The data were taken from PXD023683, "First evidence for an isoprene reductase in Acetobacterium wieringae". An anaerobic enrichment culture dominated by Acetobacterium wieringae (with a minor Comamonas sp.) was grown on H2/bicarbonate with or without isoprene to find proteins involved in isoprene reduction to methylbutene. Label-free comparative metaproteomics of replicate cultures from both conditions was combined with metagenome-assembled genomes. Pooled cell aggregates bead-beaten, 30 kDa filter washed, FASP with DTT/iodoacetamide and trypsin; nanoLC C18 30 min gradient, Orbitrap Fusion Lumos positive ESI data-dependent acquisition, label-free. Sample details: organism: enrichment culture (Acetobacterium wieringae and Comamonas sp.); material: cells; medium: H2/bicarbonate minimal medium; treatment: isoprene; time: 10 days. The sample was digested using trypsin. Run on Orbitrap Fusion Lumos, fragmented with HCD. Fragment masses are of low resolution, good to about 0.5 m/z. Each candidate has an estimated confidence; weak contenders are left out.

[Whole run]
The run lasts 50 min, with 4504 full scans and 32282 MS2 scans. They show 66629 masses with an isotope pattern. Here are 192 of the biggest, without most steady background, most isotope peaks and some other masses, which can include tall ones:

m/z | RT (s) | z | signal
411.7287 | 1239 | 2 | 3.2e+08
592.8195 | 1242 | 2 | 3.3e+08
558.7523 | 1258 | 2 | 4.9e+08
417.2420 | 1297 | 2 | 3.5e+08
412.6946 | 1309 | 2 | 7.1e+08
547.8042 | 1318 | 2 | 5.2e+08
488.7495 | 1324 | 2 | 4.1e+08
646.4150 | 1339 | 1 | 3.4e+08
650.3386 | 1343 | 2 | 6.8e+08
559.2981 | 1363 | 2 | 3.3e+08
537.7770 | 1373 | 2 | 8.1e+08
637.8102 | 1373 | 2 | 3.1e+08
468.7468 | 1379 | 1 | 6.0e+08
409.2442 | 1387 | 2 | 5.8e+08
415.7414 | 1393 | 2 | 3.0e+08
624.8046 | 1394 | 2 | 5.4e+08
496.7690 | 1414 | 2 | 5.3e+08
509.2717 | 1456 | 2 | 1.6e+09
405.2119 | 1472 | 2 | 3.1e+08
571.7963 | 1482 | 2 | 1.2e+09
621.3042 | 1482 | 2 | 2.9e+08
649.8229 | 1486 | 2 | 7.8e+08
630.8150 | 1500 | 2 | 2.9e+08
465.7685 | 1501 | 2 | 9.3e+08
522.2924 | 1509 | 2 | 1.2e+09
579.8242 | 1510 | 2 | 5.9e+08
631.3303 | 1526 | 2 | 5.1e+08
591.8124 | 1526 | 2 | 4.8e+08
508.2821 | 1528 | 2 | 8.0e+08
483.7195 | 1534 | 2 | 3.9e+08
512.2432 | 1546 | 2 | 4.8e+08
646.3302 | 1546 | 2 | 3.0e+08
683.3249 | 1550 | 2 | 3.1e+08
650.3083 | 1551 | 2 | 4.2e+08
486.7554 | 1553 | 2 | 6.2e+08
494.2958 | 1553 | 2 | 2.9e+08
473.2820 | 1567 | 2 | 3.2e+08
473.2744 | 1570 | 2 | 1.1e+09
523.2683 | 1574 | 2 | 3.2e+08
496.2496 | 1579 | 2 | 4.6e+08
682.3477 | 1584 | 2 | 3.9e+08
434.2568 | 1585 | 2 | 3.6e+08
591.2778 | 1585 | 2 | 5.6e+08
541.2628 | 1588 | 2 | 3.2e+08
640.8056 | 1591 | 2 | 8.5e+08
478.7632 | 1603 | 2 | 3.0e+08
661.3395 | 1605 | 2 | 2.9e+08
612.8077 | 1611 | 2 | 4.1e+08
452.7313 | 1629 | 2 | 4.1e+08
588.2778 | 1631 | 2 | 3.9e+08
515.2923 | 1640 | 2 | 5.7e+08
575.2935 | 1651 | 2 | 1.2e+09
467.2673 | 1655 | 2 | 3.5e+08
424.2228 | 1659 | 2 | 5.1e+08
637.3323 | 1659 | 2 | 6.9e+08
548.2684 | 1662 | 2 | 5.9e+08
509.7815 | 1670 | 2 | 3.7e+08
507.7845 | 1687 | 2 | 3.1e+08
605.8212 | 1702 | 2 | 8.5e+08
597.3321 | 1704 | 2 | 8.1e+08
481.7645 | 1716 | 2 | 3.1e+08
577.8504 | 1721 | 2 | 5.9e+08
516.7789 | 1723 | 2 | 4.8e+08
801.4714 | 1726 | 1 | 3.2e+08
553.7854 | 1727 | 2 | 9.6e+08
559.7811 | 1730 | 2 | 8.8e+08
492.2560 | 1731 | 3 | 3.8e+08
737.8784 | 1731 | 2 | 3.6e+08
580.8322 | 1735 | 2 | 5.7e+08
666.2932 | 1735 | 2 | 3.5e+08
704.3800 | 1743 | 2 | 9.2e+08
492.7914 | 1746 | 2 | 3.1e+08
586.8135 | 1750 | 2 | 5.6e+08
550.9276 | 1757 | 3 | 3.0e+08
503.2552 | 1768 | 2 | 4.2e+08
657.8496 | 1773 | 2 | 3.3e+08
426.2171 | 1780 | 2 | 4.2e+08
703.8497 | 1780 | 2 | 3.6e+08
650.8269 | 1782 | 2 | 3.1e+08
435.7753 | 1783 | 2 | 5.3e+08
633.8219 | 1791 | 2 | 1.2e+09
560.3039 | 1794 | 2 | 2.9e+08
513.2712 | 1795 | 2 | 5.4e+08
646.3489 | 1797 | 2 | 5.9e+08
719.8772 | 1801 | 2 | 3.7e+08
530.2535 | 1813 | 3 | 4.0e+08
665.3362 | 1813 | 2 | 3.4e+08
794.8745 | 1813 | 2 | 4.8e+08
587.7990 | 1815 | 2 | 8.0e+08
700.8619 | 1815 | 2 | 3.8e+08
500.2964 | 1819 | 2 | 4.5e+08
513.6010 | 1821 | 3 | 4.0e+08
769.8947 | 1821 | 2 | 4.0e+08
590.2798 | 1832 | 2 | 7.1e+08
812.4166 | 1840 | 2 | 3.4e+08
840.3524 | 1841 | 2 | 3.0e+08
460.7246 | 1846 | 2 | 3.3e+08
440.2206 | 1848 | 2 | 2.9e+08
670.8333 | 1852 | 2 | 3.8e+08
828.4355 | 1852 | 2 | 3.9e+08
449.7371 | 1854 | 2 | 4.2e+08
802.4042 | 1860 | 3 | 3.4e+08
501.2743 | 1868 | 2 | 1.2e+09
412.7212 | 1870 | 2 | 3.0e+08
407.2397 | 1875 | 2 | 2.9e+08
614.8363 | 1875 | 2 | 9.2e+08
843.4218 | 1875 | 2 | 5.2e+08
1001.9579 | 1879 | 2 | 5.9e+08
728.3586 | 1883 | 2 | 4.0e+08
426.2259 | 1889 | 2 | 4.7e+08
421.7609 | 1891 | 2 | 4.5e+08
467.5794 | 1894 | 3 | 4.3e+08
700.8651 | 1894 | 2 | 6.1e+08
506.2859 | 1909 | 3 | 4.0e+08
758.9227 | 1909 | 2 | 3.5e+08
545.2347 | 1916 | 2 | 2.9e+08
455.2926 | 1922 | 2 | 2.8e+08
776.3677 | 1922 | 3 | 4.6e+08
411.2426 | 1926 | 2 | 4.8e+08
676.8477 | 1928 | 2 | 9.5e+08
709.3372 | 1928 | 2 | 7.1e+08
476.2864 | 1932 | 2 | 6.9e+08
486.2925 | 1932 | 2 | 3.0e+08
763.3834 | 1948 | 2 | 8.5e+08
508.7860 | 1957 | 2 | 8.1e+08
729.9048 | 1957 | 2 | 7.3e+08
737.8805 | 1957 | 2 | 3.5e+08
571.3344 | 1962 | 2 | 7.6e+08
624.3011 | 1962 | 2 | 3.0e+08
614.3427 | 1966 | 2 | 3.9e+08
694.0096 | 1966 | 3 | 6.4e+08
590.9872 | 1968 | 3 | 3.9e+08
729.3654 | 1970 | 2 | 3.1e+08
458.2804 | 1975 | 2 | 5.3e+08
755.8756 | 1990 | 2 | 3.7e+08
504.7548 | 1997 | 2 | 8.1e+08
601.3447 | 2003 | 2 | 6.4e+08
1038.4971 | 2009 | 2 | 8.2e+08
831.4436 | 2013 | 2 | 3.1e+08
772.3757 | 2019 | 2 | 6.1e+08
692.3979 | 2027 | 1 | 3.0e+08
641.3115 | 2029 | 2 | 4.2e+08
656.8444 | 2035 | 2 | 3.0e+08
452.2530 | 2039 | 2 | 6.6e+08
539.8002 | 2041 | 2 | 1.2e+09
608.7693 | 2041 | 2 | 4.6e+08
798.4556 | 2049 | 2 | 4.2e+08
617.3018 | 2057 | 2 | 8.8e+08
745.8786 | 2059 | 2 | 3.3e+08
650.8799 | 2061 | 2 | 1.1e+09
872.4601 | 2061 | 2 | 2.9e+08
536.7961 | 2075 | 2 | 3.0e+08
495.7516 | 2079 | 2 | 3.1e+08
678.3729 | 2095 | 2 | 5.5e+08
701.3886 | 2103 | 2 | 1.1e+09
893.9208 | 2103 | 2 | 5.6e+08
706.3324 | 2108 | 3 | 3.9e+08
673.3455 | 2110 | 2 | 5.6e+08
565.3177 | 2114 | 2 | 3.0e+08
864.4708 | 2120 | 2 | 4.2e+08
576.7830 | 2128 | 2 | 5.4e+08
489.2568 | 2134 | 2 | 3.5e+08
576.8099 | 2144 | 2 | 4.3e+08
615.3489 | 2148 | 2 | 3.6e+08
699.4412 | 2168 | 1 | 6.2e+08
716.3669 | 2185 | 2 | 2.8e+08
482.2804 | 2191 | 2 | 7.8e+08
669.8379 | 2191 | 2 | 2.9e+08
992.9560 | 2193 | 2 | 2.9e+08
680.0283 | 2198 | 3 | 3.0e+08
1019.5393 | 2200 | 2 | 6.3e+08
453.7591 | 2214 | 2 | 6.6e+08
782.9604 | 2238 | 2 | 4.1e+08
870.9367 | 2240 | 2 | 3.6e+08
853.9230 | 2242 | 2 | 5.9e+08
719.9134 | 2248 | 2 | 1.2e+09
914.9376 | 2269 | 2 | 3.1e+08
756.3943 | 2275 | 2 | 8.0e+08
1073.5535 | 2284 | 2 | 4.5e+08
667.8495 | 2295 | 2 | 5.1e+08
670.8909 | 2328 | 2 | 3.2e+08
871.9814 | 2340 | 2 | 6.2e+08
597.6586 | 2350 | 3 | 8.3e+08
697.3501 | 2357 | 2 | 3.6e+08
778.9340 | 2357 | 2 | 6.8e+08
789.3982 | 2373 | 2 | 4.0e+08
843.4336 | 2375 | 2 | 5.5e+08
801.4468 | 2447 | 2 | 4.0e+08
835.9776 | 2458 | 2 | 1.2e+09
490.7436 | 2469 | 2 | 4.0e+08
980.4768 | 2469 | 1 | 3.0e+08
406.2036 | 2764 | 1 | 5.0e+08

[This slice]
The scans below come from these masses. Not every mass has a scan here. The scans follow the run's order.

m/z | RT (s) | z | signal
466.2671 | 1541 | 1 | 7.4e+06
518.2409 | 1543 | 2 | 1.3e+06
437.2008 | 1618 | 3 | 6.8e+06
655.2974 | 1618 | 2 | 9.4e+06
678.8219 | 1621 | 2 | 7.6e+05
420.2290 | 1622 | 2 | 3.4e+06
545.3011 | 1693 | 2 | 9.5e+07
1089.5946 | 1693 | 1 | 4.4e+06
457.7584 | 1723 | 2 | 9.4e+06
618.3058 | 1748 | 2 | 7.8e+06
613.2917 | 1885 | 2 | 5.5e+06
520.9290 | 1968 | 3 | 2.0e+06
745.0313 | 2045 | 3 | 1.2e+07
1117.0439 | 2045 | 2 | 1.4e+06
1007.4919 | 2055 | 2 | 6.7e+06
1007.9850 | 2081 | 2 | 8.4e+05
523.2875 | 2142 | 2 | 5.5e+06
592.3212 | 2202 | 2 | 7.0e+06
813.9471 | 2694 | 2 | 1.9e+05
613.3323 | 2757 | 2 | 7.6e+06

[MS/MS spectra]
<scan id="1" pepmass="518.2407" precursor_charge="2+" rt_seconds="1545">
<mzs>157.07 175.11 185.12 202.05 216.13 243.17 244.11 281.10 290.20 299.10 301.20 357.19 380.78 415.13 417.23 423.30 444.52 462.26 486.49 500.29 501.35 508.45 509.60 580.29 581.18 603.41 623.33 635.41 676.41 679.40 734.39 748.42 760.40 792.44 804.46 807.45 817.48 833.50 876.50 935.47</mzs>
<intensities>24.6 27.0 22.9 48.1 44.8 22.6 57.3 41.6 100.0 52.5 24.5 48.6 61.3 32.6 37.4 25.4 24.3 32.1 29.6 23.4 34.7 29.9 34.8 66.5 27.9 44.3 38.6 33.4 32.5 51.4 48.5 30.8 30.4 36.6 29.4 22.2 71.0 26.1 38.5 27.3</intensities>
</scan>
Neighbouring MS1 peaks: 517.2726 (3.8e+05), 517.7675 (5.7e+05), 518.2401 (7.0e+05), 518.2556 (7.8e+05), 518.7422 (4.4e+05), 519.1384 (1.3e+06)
Putative peptide: NELVYSSSH
Estimated confidence: 99%
Marked peaks:
| m/z | ion |
|---|---|
| 216.13 | a2 |
| 243.17 | y2 |
| 244.11 | b2 |
| 357.19 | b3 |
| 417.23 | y4 |
| 509.60 | precursor-H2O^2+ |
| 580.29 | y5 |
| 581.18 | y5 iso1 |
| 679.40 | y6 |
| 792.44 | y7 |

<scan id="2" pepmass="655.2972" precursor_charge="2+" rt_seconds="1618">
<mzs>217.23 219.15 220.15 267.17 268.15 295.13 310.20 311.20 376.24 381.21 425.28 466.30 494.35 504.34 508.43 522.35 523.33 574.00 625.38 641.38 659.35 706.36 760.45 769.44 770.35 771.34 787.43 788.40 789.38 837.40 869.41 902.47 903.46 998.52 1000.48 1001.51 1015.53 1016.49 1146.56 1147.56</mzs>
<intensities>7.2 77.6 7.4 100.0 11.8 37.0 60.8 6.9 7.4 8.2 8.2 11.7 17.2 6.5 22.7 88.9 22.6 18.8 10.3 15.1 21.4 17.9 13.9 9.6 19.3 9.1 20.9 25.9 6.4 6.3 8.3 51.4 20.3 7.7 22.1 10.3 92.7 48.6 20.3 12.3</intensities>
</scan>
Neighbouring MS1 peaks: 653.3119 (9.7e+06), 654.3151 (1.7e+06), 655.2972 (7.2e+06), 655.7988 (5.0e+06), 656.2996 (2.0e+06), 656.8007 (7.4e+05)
Putative peptide: YMLDQHPDYK
Estimated confidence: 99%
Marked peaks:
| m/z | ion |
|---|---|
| 267.17 | a2 |
| 295.13 | b2 |
| 310.20 | y2 |
| 425.28 | y3 |
| 504.34 | y4-H2O |
| 508.43 | y8^2+ |
| 522.35 | y4 |
| 574.00 | y9^2+ |
| 641.38 | y5-H2O |
| 659.35 | y5 |
| 769.44 | y6-H2O |
| 770.35 | b6-H2O or y6-NH3 |
| 787.43 | y6 |
| 788.40 | b6 |
| 789.38 | b6 iso1 |
| 902.47 | y7 |
| 903.46 | y7 iso1 |
| 998.52 | y8-NH3 |
| 1000.48 | b8 |
| 1001.51 | b8 iso1 |
| 1015.53 | y8 |
| 1016.49 | y8 iso1 |
| 1146.56 | y9 |
| 1147.56 | y9 iso1 |

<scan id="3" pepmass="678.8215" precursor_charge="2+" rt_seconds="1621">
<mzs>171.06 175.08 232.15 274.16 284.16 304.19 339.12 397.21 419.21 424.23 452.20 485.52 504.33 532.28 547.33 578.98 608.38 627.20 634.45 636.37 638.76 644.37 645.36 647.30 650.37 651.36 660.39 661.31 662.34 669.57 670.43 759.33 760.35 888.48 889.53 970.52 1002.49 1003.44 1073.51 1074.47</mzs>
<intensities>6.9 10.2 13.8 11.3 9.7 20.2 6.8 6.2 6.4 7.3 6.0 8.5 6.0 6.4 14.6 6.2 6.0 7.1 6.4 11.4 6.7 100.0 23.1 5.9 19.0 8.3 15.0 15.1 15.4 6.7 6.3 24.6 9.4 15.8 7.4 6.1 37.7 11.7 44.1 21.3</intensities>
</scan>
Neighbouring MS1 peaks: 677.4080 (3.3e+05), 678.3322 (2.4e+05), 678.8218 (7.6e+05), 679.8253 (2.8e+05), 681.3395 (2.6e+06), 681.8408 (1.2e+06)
Putative peptide: LGIANEDPQDER
Estimated confidence: 99%
Marked peaks:
| m/z | ion |
|---|---|
| 171.06 | b2 |
| 175.08 | y1 |
| 284.16 | b3 |
| 304.19 | y2 |
| 419.21 | y3 |
| 452.20 | b5-NH3 |
| 547.33 | y4 |
| 644.37 | y5 |
| 645.36 | y5 iso1 |
| 759.33 | y6 |
| 760.35 | y6 iso1 |
| 888.48 | y7 |
| 889.53 | y7 iso1 |
| 1002.49 | y8 |
| 1003.44 | y8 iso1 |
| 1073.51 | y9 |
| 1074.47 | y9 iso1 |

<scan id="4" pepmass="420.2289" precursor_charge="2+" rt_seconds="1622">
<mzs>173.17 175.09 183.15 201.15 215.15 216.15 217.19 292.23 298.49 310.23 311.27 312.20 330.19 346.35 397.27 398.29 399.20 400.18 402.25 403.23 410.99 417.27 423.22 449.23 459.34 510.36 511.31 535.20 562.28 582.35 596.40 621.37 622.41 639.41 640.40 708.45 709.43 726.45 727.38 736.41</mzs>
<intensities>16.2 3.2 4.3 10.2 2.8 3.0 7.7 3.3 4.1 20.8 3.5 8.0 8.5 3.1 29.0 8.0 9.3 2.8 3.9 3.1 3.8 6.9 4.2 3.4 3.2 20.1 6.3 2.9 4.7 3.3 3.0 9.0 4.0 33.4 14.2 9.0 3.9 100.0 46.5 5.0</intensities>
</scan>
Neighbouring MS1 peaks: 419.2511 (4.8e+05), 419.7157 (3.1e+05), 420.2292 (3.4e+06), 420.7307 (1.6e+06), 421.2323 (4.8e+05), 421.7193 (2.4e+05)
Putative peptide: LSELSYK
Estimated confidence: 99%
Marked peaks:
| m/z | ion |
|---|---|
| 173.17 | a2 |
| 183.15 | b2-H2O |
| 201.15 | b2 |
| 292.23 | y2-H2O |
| 310.23 | y2 |
| 312.20 | b3-H2O |
| 330.19 | b3 |
| 397.27 | y3 |
| 398.29 | y3 iso1 |
| 510.36 | y4 |
| 511.31 | y4 iso1 |
| 621.37 | y5-H2O |
| 639.41 | y5 |
| 640.40 | y5 iso1 |
| 708.45 | y6-H2O |
| 726.45 | y6 |
| 727.38 | y6 iso1 |

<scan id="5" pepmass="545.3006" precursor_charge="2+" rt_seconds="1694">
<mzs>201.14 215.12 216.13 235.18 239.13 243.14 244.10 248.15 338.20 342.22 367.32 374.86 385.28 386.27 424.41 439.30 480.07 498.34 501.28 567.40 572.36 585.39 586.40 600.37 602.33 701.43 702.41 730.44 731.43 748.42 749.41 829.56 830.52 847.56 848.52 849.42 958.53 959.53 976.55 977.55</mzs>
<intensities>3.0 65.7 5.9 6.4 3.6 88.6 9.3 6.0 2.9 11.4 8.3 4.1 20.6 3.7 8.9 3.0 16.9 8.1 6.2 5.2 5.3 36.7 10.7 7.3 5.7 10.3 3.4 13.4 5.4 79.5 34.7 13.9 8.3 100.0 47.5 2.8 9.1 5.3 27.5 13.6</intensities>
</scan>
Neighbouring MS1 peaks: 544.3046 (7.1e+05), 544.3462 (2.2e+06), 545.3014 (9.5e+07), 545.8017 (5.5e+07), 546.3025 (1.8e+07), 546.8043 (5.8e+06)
Putative peptide: LEVYSLHTK
Estimated confidence: 99%
Marked peaks:
| m/z | ion |
|---|---|
| 215.12 | a2 |
| 243.14 | b2 |
| 248.15 | y2 |
| 342.22 | b3 |
| 367.32 | y3-H2O |
| 374.86 | y6^2+ |
| 385.28 | y3 |
| 386.27 | y3 iso1 |
| 424.41 | y7^2+ |
| 498.34 | y4 |
| 567.40 | y5-H2O |
| 585.39 | y5 |
| 586.40 | y5 iso1 |
| 730.44 | y6-H2O |
| 748.42 | y6 |
| 749.41 | y6 iso1 |
| 829.56 | y7-H2O |
| 847.56 | y7 |
| 848.52 | y7 iso1 |
| 958.53 | y8-H2O |
| 976.55 | y8 |
| 977.55 | y8 iso1 |

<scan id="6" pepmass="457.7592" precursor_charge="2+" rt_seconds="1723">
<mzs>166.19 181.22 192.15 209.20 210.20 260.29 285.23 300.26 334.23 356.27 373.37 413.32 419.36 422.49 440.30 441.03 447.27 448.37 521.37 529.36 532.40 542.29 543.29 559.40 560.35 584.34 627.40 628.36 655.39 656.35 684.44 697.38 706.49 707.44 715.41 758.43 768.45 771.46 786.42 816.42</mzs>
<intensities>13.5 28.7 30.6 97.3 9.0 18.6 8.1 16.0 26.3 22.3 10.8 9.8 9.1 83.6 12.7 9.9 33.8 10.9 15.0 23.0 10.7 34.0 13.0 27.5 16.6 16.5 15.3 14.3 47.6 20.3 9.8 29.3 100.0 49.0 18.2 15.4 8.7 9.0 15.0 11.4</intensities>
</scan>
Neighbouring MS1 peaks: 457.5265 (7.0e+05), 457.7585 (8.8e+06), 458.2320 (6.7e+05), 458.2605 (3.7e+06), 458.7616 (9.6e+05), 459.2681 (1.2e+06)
Putative peptide: AHFGELIK
Estimated confidence: 99%
Marked peaks:
| m/z | ion |
|---|---|
| 181.22 | a2 |
| 209.20 | b2 |
| 260.29 | y2 |
| 356.27 | b3 |
| 373.37 | y3 |
| 413.32 | b4 |
| 422.49 | y7^2+ |
| 542.29 | b5 |
| 543.29 | b5 iso1 |
| 559.40 | y5 |
| 627.40 | a6 |
| 655.39 | b6 |
| 656.35 | b6 iso1 |
| 706.49 | y6 |
| 707.44 | y6 iso1 |
| 768.45 | b7 |

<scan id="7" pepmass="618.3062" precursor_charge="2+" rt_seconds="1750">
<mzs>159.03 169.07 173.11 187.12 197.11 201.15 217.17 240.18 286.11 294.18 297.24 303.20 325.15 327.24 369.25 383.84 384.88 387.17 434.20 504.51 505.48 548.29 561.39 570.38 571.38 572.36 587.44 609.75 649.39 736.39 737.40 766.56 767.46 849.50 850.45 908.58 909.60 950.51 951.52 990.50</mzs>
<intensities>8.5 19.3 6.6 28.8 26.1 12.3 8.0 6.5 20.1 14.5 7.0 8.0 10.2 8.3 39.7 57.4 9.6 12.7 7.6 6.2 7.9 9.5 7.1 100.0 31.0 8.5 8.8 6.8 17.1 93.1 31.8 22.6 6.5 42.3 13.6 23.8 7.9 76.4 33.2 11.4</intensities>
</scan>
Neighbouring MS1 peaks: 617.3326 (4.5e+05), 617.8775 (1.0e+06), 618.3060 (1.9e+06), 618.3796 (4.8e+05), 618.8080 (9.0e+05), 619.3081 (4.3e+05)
Putative peptide: DAVTISTNMAGR
Estimated confidence: 99%
Marked peaks:
| m/z | ion |
|---|---|
| 159.03 | a2 |
| 169.07 | b2-H2O |
| 187.12 | b2 |
| 286.11 | b3 |
| 303.20 | y3 |
| 325.15 | y6^2+ |
| 387.17 | b4 |
| 434.20 | y4 |
| 548.29 | y5 |
| 587.44 | b6 |
| 649.39 | y6 |
| 736.39 | y7 |
| 737.40 | y7 iso1 |
| 849.50 | y8 |
| 850.45 | y8 iso1 |
| 950.51 | y9 |
| 951.52 | y9 iso1 |

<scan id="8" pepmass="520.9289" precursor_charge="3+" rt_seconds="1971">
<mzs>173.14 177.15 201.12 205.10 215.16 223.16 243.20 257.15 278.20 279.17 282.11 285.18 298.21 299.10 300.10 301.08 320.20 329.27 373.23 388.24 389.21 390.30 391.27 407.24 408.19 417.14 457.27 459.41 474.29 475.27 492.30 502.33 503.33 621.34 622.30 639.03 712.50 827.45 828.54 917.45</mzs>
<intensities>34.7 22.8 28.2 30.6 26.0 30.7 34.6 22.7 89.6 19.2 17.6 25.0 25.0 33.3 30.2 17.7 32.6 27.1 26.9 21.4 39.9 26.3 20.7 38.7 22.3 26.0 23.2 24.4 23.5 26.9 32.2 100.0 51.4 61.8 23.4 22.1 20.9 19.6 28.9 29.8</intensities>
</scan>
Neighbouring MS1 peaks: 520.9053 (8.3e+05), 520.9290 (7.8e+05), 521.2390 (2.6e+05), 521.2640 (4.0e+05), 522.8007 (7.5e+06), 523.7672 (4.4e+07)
Putative peptide: HFFLVGGCDGAKPGR
Estimated confidence: 45%
Marked peaks:
| m/z | ion |
|---|---|
| 215.16 | y2-NH3 |
| 257.15 | a2 |
| 285.18 | b2 |
| 329.27 | y3 |
| 457.27 | y4 |
| 459.41 | y10^2+ |
| 639.03 | y13^2+ |
| 712.50 | y14^2+ |
| 917.45 | y10 |

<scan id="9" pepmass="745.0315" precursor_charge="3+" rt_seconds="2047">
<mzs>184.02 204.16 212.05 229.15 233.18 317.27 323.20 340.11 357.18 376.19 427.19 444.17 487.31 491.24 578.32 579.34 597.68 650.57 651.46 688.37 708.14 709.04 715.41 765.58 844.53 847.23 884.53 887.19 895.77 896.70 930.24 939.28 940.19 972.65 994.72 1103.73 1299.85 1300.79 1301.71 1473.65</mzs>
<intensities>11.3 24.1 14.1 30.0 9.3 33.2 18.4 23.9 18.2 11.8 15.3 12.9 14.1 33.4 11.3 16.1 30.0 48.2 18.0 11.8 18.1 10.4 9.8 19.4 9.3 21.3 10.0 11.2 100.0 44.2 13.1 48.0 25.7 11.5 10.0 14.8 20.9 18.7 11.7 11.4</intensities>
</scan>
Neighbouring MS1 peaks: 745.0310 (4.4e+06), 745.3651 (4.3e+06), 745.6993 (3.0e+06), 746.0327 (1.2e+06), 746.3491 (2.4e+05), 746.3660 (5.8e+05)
Putative peptide: NNQSPYDDPVMKEDIAVLGK
Estimated confidence: 99%
Marked peaks:
| m/z | ion |
|---|---|
| 204.16 | y2 |
| 212.05 | b2-NH3 |
| 229.15 | b2 |
| 317.27 | y3 |
| 340.11 | b3-NH3 |
| 357.18 | b3 |
| 427.19 | b4-NH3 |
| 444.17 | b4 |
| 487.31 | y5 |
| 597.68 | y16^3+ |
| 650.57 | y12^2+ |
| 708.14 | y13^2+ |
| 715.41 | y7 |
| 765.58 | y14^2+ |
| 844.53 | y8 |
| 847.23 | y15^2+ |
| 895.77 | y16^2+ |
| 930.24 | y17-H2O^2+ |
| 939.28 | y17^2+ |
| 972.65 | y9 |
| 1103.73 | y10 |
| 1299.85 | y12 |
| 1300.79 | y12 iso1 |

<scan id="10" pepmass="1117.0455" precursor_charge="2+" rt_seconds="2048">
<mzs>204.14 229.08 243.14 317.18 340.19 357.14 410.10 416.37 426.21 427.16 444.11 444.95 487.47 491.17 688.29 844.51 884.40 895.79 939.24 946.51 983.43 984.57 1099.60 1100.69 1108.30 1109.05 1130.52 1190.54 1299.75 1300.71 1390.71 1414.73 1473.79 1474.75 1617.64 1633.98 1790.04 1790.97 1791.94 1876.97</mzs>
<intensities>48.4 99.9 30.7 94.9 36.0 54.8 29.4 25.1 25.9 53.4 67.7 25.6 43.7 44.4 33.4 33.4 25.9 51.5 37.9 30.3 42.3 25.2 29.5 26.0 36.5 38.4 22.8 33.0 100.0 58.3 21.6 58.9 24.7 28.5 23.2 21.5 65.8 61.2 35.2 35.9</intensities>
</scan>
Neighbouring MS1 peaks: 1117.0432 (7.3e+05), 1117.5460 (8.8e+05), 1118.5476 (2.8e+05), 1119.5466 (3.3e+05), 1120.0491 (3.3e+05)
Same neutral mass as scan 9, at another charge and at about the same time. Recurring here: that scan's b4, y2, y3, y5, y8, y12, y16^2+ and y17^2+.
Putative peptide: NNQSPYDDPVMKEDIAVLGK
Estimated confidence: 99%
Marked peaks:
| m/z | ion |
|---|---|
| 204.14 | y2 |
| 229.08 | b2 |
| 317.18 | y3 |
| 340.19 | b3-NH3 |
| 357.14 | b3 |
| 416.37 | y4 |
| 426.21 | b4-H2O |
| 427.16 | b4-NH3 |
| 444.11 | b4 |
| 444.95 | b4 iso1 |
| 487.47 | y5 |
| 844.51 | y8 |
| 895.79 | y16^2+ |
| 939.24 | y17^2+ |
| 1108.30 | precursor-H2O^2+ |
| 1130.52 | b10 |
| 1299.75 | y12 |
| 1300.71 | y12 iso1 |
| 1414.73 | y13 |
| 1790.04 | y16 |
| 1790.97 | y16 iso1 |
| 1876.97 | y17 |

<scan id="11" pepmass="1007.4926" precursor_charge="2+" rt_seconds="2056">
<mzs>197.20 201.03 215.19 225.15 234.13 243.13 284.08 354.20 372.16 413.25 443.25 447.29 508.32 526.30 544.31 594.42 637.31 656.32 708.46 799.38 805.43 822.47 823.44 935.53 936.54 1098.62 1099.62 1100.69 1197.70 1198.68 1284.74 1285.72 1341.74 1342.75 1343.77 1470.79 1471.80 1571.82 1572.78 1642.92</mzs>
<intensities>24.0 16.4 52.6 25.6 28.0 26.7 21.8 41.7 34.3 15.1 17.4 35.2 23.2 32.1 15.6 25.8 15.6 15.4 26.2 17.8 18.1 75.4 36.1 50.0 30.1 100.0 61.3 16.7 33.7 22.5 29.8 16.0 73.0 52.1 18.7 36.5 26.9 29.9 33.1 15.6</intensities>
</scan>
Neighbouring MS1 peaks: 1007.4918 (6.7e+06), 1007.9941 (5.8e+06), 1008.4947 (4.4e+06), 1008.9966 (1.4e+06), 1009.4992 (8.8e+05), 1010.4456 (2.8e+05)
Putative peptide: EIEATEGSVYINNFNVSK
Estimated confidence: 99%
Marked peaks:
| m/z | ion |
|---|---|
| 215.19 | a2 |
| 225.15 | b2-H2O |
| 234.13 | y2 |
| 243.13 | b2 |
| 354.20 | b3-H2O |
| 372.16 | b3 |
| 443.25 | b4 |
| 447.29 | y4 |
| 526.30 | b5-H2O |
| 544.31 | b5 |
| 594.42 | y5 |
| 656.32 | b6-NH3 |
| 708.46 | y6 |
| 799.38 | b8-H2O |
| 805.43 | y7-NH3 |
| 822.47 | y7 |
| 823.44 | y7 iso1 |
| 935.53 | y8 |
| 936.54 | y8 iso1 |
| 1098.62 | y9 |
| 1099.62 | y9 iso1 |
| 1197.70 | y10 |
| 1198.68 | y10 iso1 |
| 1284.74 | y11 |
| 1285.72 | y11 iso1 |
| 1341.74 | y12 |
| 1342.75 | y12 iso1 |
| 1470.79 | y13 |
| 1471.80 | y13 iso1 |
| 1571.82 | y14 |
| 1572.78 | y14 iso1 |
| 1642.92 | y15 |

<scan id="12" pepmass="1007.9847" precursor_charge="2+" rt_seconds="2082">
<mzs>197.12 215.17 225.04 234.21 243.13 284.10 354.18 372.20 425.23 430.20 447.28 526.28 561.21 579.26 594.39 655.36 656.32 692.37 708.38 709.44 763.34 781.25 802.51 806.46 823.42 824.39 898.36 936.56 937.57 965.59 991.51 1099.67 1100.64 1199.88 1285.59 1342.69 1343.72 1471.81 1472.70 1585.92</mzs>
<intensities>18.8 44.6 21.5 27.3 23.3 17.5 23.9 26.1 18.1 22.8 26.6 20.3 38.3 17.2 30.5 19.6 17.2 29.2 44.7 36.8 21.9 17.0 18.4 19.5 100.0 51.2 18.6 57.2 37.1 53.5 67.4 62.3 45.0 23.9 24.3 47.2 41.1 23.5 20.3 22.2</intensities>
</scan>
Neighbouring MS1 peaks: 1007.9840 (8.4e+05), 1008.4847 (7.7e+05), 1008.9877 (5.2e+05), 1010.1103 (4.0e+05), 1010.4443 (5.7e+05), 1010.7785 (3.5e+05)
Against scan 11, the neutral mass is about 0.98 Da heavier. Recurring here: scan 11's b2, b3, y2, y4, y5 and y6.
Putative peptide: EIEATEGSVYIN[+0.9840]NFNVSK
Estimated confidence: 55%
Also possible: EIEATEGSVYINN[+0.9840]FNVSK (45%)
Marked peaks, taking the likeliest candidate:
| m/z | ion |
|---|---|
| 215.17 | a2 |
| 225.04 | b2-H2O |
| 234.21 | y2 |
| 243.13 | b2 |
| 354.18 | b3-H2O |
| 372.20 | b3 |
| 425.23 | b4-H2O |
| 430.20 | y4-NH3 |
| 447.28 | y4 |
| 526.28 | b5-H2O |
| 594.39 | y5 |
| 655.36 | b6-H2O |
| 708.38 | y6 |
| 806.46 | y7-NH3 |
| 823.42 | y7 |
| 824.39 | y7 iso1 |
| 898.36 | b9-H2O |
| 936.56 | y8 |
| 937.57 | y8 iso1 |
| 1099.67 | y9 |
| 1100.64 | y9 iso1 |
| 1285.59 | y11 |
| 1342.69 | y12 |
| 1343.72 | y12 iso1 |
| 1471.81 | y13 |
| 1472.70 | y13 iso1 |

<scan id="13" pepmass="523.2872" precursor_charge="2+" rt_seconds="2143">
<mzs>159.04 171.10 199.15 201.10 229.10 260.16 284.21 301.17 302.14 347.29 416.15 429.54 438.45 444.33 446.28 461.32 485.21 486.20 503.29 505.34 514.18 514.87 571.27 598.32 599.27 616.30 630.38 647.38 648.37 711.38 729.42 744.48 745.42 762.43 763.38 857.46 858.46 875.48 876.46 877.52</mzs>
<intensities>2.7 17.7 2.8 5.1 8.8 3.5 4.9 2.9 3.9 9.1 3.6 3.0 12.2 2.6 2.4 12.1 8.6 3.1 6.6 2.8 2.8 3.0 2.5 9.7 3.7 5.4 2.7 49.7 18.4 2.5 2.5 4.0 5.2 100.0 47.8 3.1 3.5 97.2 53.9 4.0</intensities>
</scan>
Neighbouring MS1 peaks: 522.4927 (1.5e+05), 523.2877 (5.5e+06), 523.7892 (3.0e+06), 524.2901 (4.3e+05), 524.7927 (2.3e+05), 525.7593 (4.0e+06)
Putative peptide: GIIDWNSIK
Estimated confidence: 98%
Marked peaks:
| m/z | ion |
|---|---|
| 159.04 | Imm-W |
| 171.10 | b2 |
| 260.16 | y2 |
| 284.21 | b3 |
| 347.29 | y3 |
| 438.45 | y7^2+ |
| 444.33 | y4-NH3 |
| 461.32 | y4 |
| 630.38 | y5-NH3 |
| 647.38 | y5 |
| 648.37 | y5 iso1 |
| 744.48 | y6-H2O |
| 745.42 | y6-NH3 |
| 762.43 | y6 |
| 763.38 | y6 iso1 |
| 857.46 | y7-H2O |
| 858.46 | y7-NH3 |
| 875.48 | y7 |
| 876.46 | y7 iso1 |

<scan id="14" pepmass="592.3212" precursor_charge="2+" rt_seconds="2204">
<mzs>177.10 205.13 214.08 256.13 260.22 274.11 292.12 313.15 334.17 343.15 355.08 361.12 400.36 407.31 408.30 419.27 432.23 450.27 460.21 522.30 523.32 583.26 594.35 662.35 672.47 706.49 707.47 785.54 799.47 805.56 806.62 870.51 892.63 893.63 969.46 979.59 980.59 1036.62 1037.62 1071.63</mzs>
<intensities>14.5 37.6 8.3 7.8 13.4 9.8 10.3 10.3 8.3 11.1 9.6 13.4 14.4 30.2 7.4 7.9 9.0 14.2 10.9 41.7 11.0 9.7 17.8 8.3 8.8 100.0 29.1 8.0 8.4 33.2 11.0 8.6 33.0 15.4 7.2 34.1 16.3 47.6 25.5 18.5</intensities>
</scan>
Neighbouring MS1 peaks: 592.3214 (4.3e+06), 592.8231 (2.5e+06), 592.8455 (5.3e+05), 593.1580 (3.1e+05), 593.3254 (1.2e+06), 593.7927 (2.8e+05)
Putative peptide: FGSSVIAN[+0.9840]FIK
Estimated confidence: 98%
Marked peaks:
| m/z | ion |
|---|---|
| 177.10 | a2 |
| 205.13 | b2 |
| 260.22 | y2 |
| 274.11 | b3-H2O |
| 292.12 | b3 |
| 361.12 | b4-H2O |
| 407.31 | y3 |
| 408.30 | y3 iso1 |
| 450.27 | a5 |
| 460.21 | b5-H2O |
| 522.30 | y4 |
| 523.32 | y4 iso1 |
| 583.26 | precursor-H2O^2+ |
| 662.35 | b7 |
| 706.49 | y6 |
| 707.47 | y6 iso1 |
| 805.56 | y7 |
| 806.62 | y7 iso1 |
| 892.63 | y8 |
| 893.63 | y8 iso1 |
| 979.59 | y9 |
| 980.59 | y9 iso1 |
| 1036.62 | y10 |

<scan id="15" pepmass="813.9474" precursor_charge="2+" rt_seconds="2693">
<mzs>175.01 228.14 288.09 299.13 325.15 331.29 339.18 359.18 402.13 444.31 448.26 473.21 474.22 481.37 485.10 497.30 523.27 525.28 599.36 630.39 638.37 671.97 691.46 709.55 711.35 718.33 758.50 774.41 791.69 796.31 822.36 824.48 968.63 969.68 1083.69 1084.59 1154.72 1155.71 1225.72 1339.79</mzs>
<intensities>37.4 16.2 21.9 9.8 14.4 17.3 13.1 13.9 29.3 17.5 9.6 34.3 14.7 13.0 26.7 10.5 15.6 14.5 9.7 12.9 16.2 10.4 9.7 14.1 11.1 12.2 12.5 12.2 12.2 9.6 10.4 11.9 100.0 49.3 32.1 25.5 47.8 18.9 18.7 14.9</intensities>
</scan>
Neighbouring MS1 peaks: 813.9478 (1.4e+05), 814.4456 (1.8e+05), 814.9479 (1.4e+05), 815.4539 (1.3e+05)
Putative peptide: [+43.0058]-MLNAADPIQSVIALK
Estimated confidence: 85%
Marked peaks:
| m/z | ion |
|---|---|
| 175.01 | b1 |
| 288.09 | b2 |
| 331.29 | y3 |
| 402.13 | b3 |
| 444.31 | y4 |
| 473.21 | b4 |
| 474.22 | b4 iso1 |
| 485.10 | y9^2+ |
| 630.39 | y6 |
| 758.50 | y7 |
| 968.63 | y9 |
| 969.68 | y9 iso1 |
| 1083.69 | y10 |
| 1154.72 | y11 |
| 1155.71 | y11 iso1 |
| 1225.72 | y12 |
| 1339.79 | y13 |

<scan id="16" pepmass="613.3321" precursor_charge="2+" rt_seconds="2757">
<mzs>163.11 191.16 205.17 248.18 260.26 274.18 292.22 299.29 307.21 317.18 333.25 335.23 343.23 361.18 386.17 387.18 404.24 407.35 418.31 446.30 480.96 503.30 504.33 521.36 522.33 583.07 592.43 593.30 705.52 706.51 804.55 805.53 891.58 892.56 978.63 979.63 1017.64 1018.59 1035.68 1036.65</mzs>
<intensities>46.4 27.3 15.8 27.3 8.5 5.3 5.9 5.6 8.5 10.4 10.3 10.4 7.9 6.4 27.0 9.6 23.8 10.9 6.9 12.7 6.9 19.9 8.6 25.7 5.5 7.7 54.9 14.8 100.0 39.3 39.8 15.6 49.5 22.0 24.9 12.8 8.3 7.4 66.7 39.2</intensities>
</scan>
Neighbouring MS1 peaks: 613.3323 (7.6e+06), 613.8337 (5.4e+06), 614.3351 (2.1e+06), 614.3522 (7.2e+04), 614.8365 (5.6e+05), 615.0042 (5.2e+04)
Putative peptide: [+43.0058]-FGSSVIANFIK
Estimated confidence: 90%
Marked peaks:
| m/z | ion |
|---|---|
| 163.11 | a1 |
| 191.16 | b1 |
| 248.18 | b2 |
| 260.26 | y2 |
| 307.21 | a3 |
| 317.18 | b3-H2O |
| 335.23 | b3 |
| 404.24 | b4-H2O |
| 407.35 | y3 |
| 446.30 | y8^2+ |
| 480.96 | y9-H2O^2+ |
| 503.30 | b5-H2O or y4-H2O |
| 521.36 | y4 or b5 |
| 592.43 | y5 |
| 593.30 | y5 iso1 |
| 705.52 | y6 |
| 706.51 | y6 iso1 |
| 804.55 | y7 |
| 805.53 | y7 iso1 |
| 891.58 | y8 |
| 892.56 | y8 iso1 |
| 978.63 | y9 |
| 979.63 | y9 iso1 |
| 1017.64 | y10-H2O |
| 1035.68 | y10 |
| 1036.65 | y10 iso1 |

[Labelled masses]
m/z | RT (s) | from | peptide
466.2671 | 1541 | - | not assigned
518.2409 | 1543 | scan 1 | NELVYSSSH
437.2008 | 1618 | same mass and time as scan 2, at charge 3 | YMLDQHPDYK
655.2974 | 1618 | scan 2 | YMLDQHPDYK
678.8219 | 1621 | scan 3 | LGIANEDPQDER
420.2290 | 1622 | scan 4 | LSELSYK
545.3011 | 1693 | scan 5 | LEVYSLHTK
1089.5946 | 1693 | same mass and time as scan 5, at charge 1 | LEVYSLHTK
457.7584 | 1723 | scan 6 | AHFGELIK
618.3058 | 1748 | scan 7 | DAVTISTNMAGR
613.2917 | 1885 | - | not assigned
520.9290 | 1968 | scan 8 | HFFLVGGCDGAKPGR (only a guess)
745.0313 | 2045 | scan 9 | NNQSPYDDPVMKEDIAVLGK
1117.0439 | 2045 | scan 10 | NNQSPYDDPVMKEDIAVLGK
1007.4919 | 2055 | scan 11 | EIEATEGSVYINNFNVSK
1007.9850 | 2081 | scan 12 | EIEATEGSVYIN[+0.9840]NFNVSK (site uncertain)
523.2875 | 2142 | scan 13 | GIIDWNSIK
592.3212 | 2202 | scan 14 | FGSSVIAN[+0.9840]FIK
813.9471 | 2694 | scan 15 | [+43.0058]-MLNAADPIQSVIALK
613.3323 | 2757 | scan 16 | [+43.0058]-FGSSVIANFIK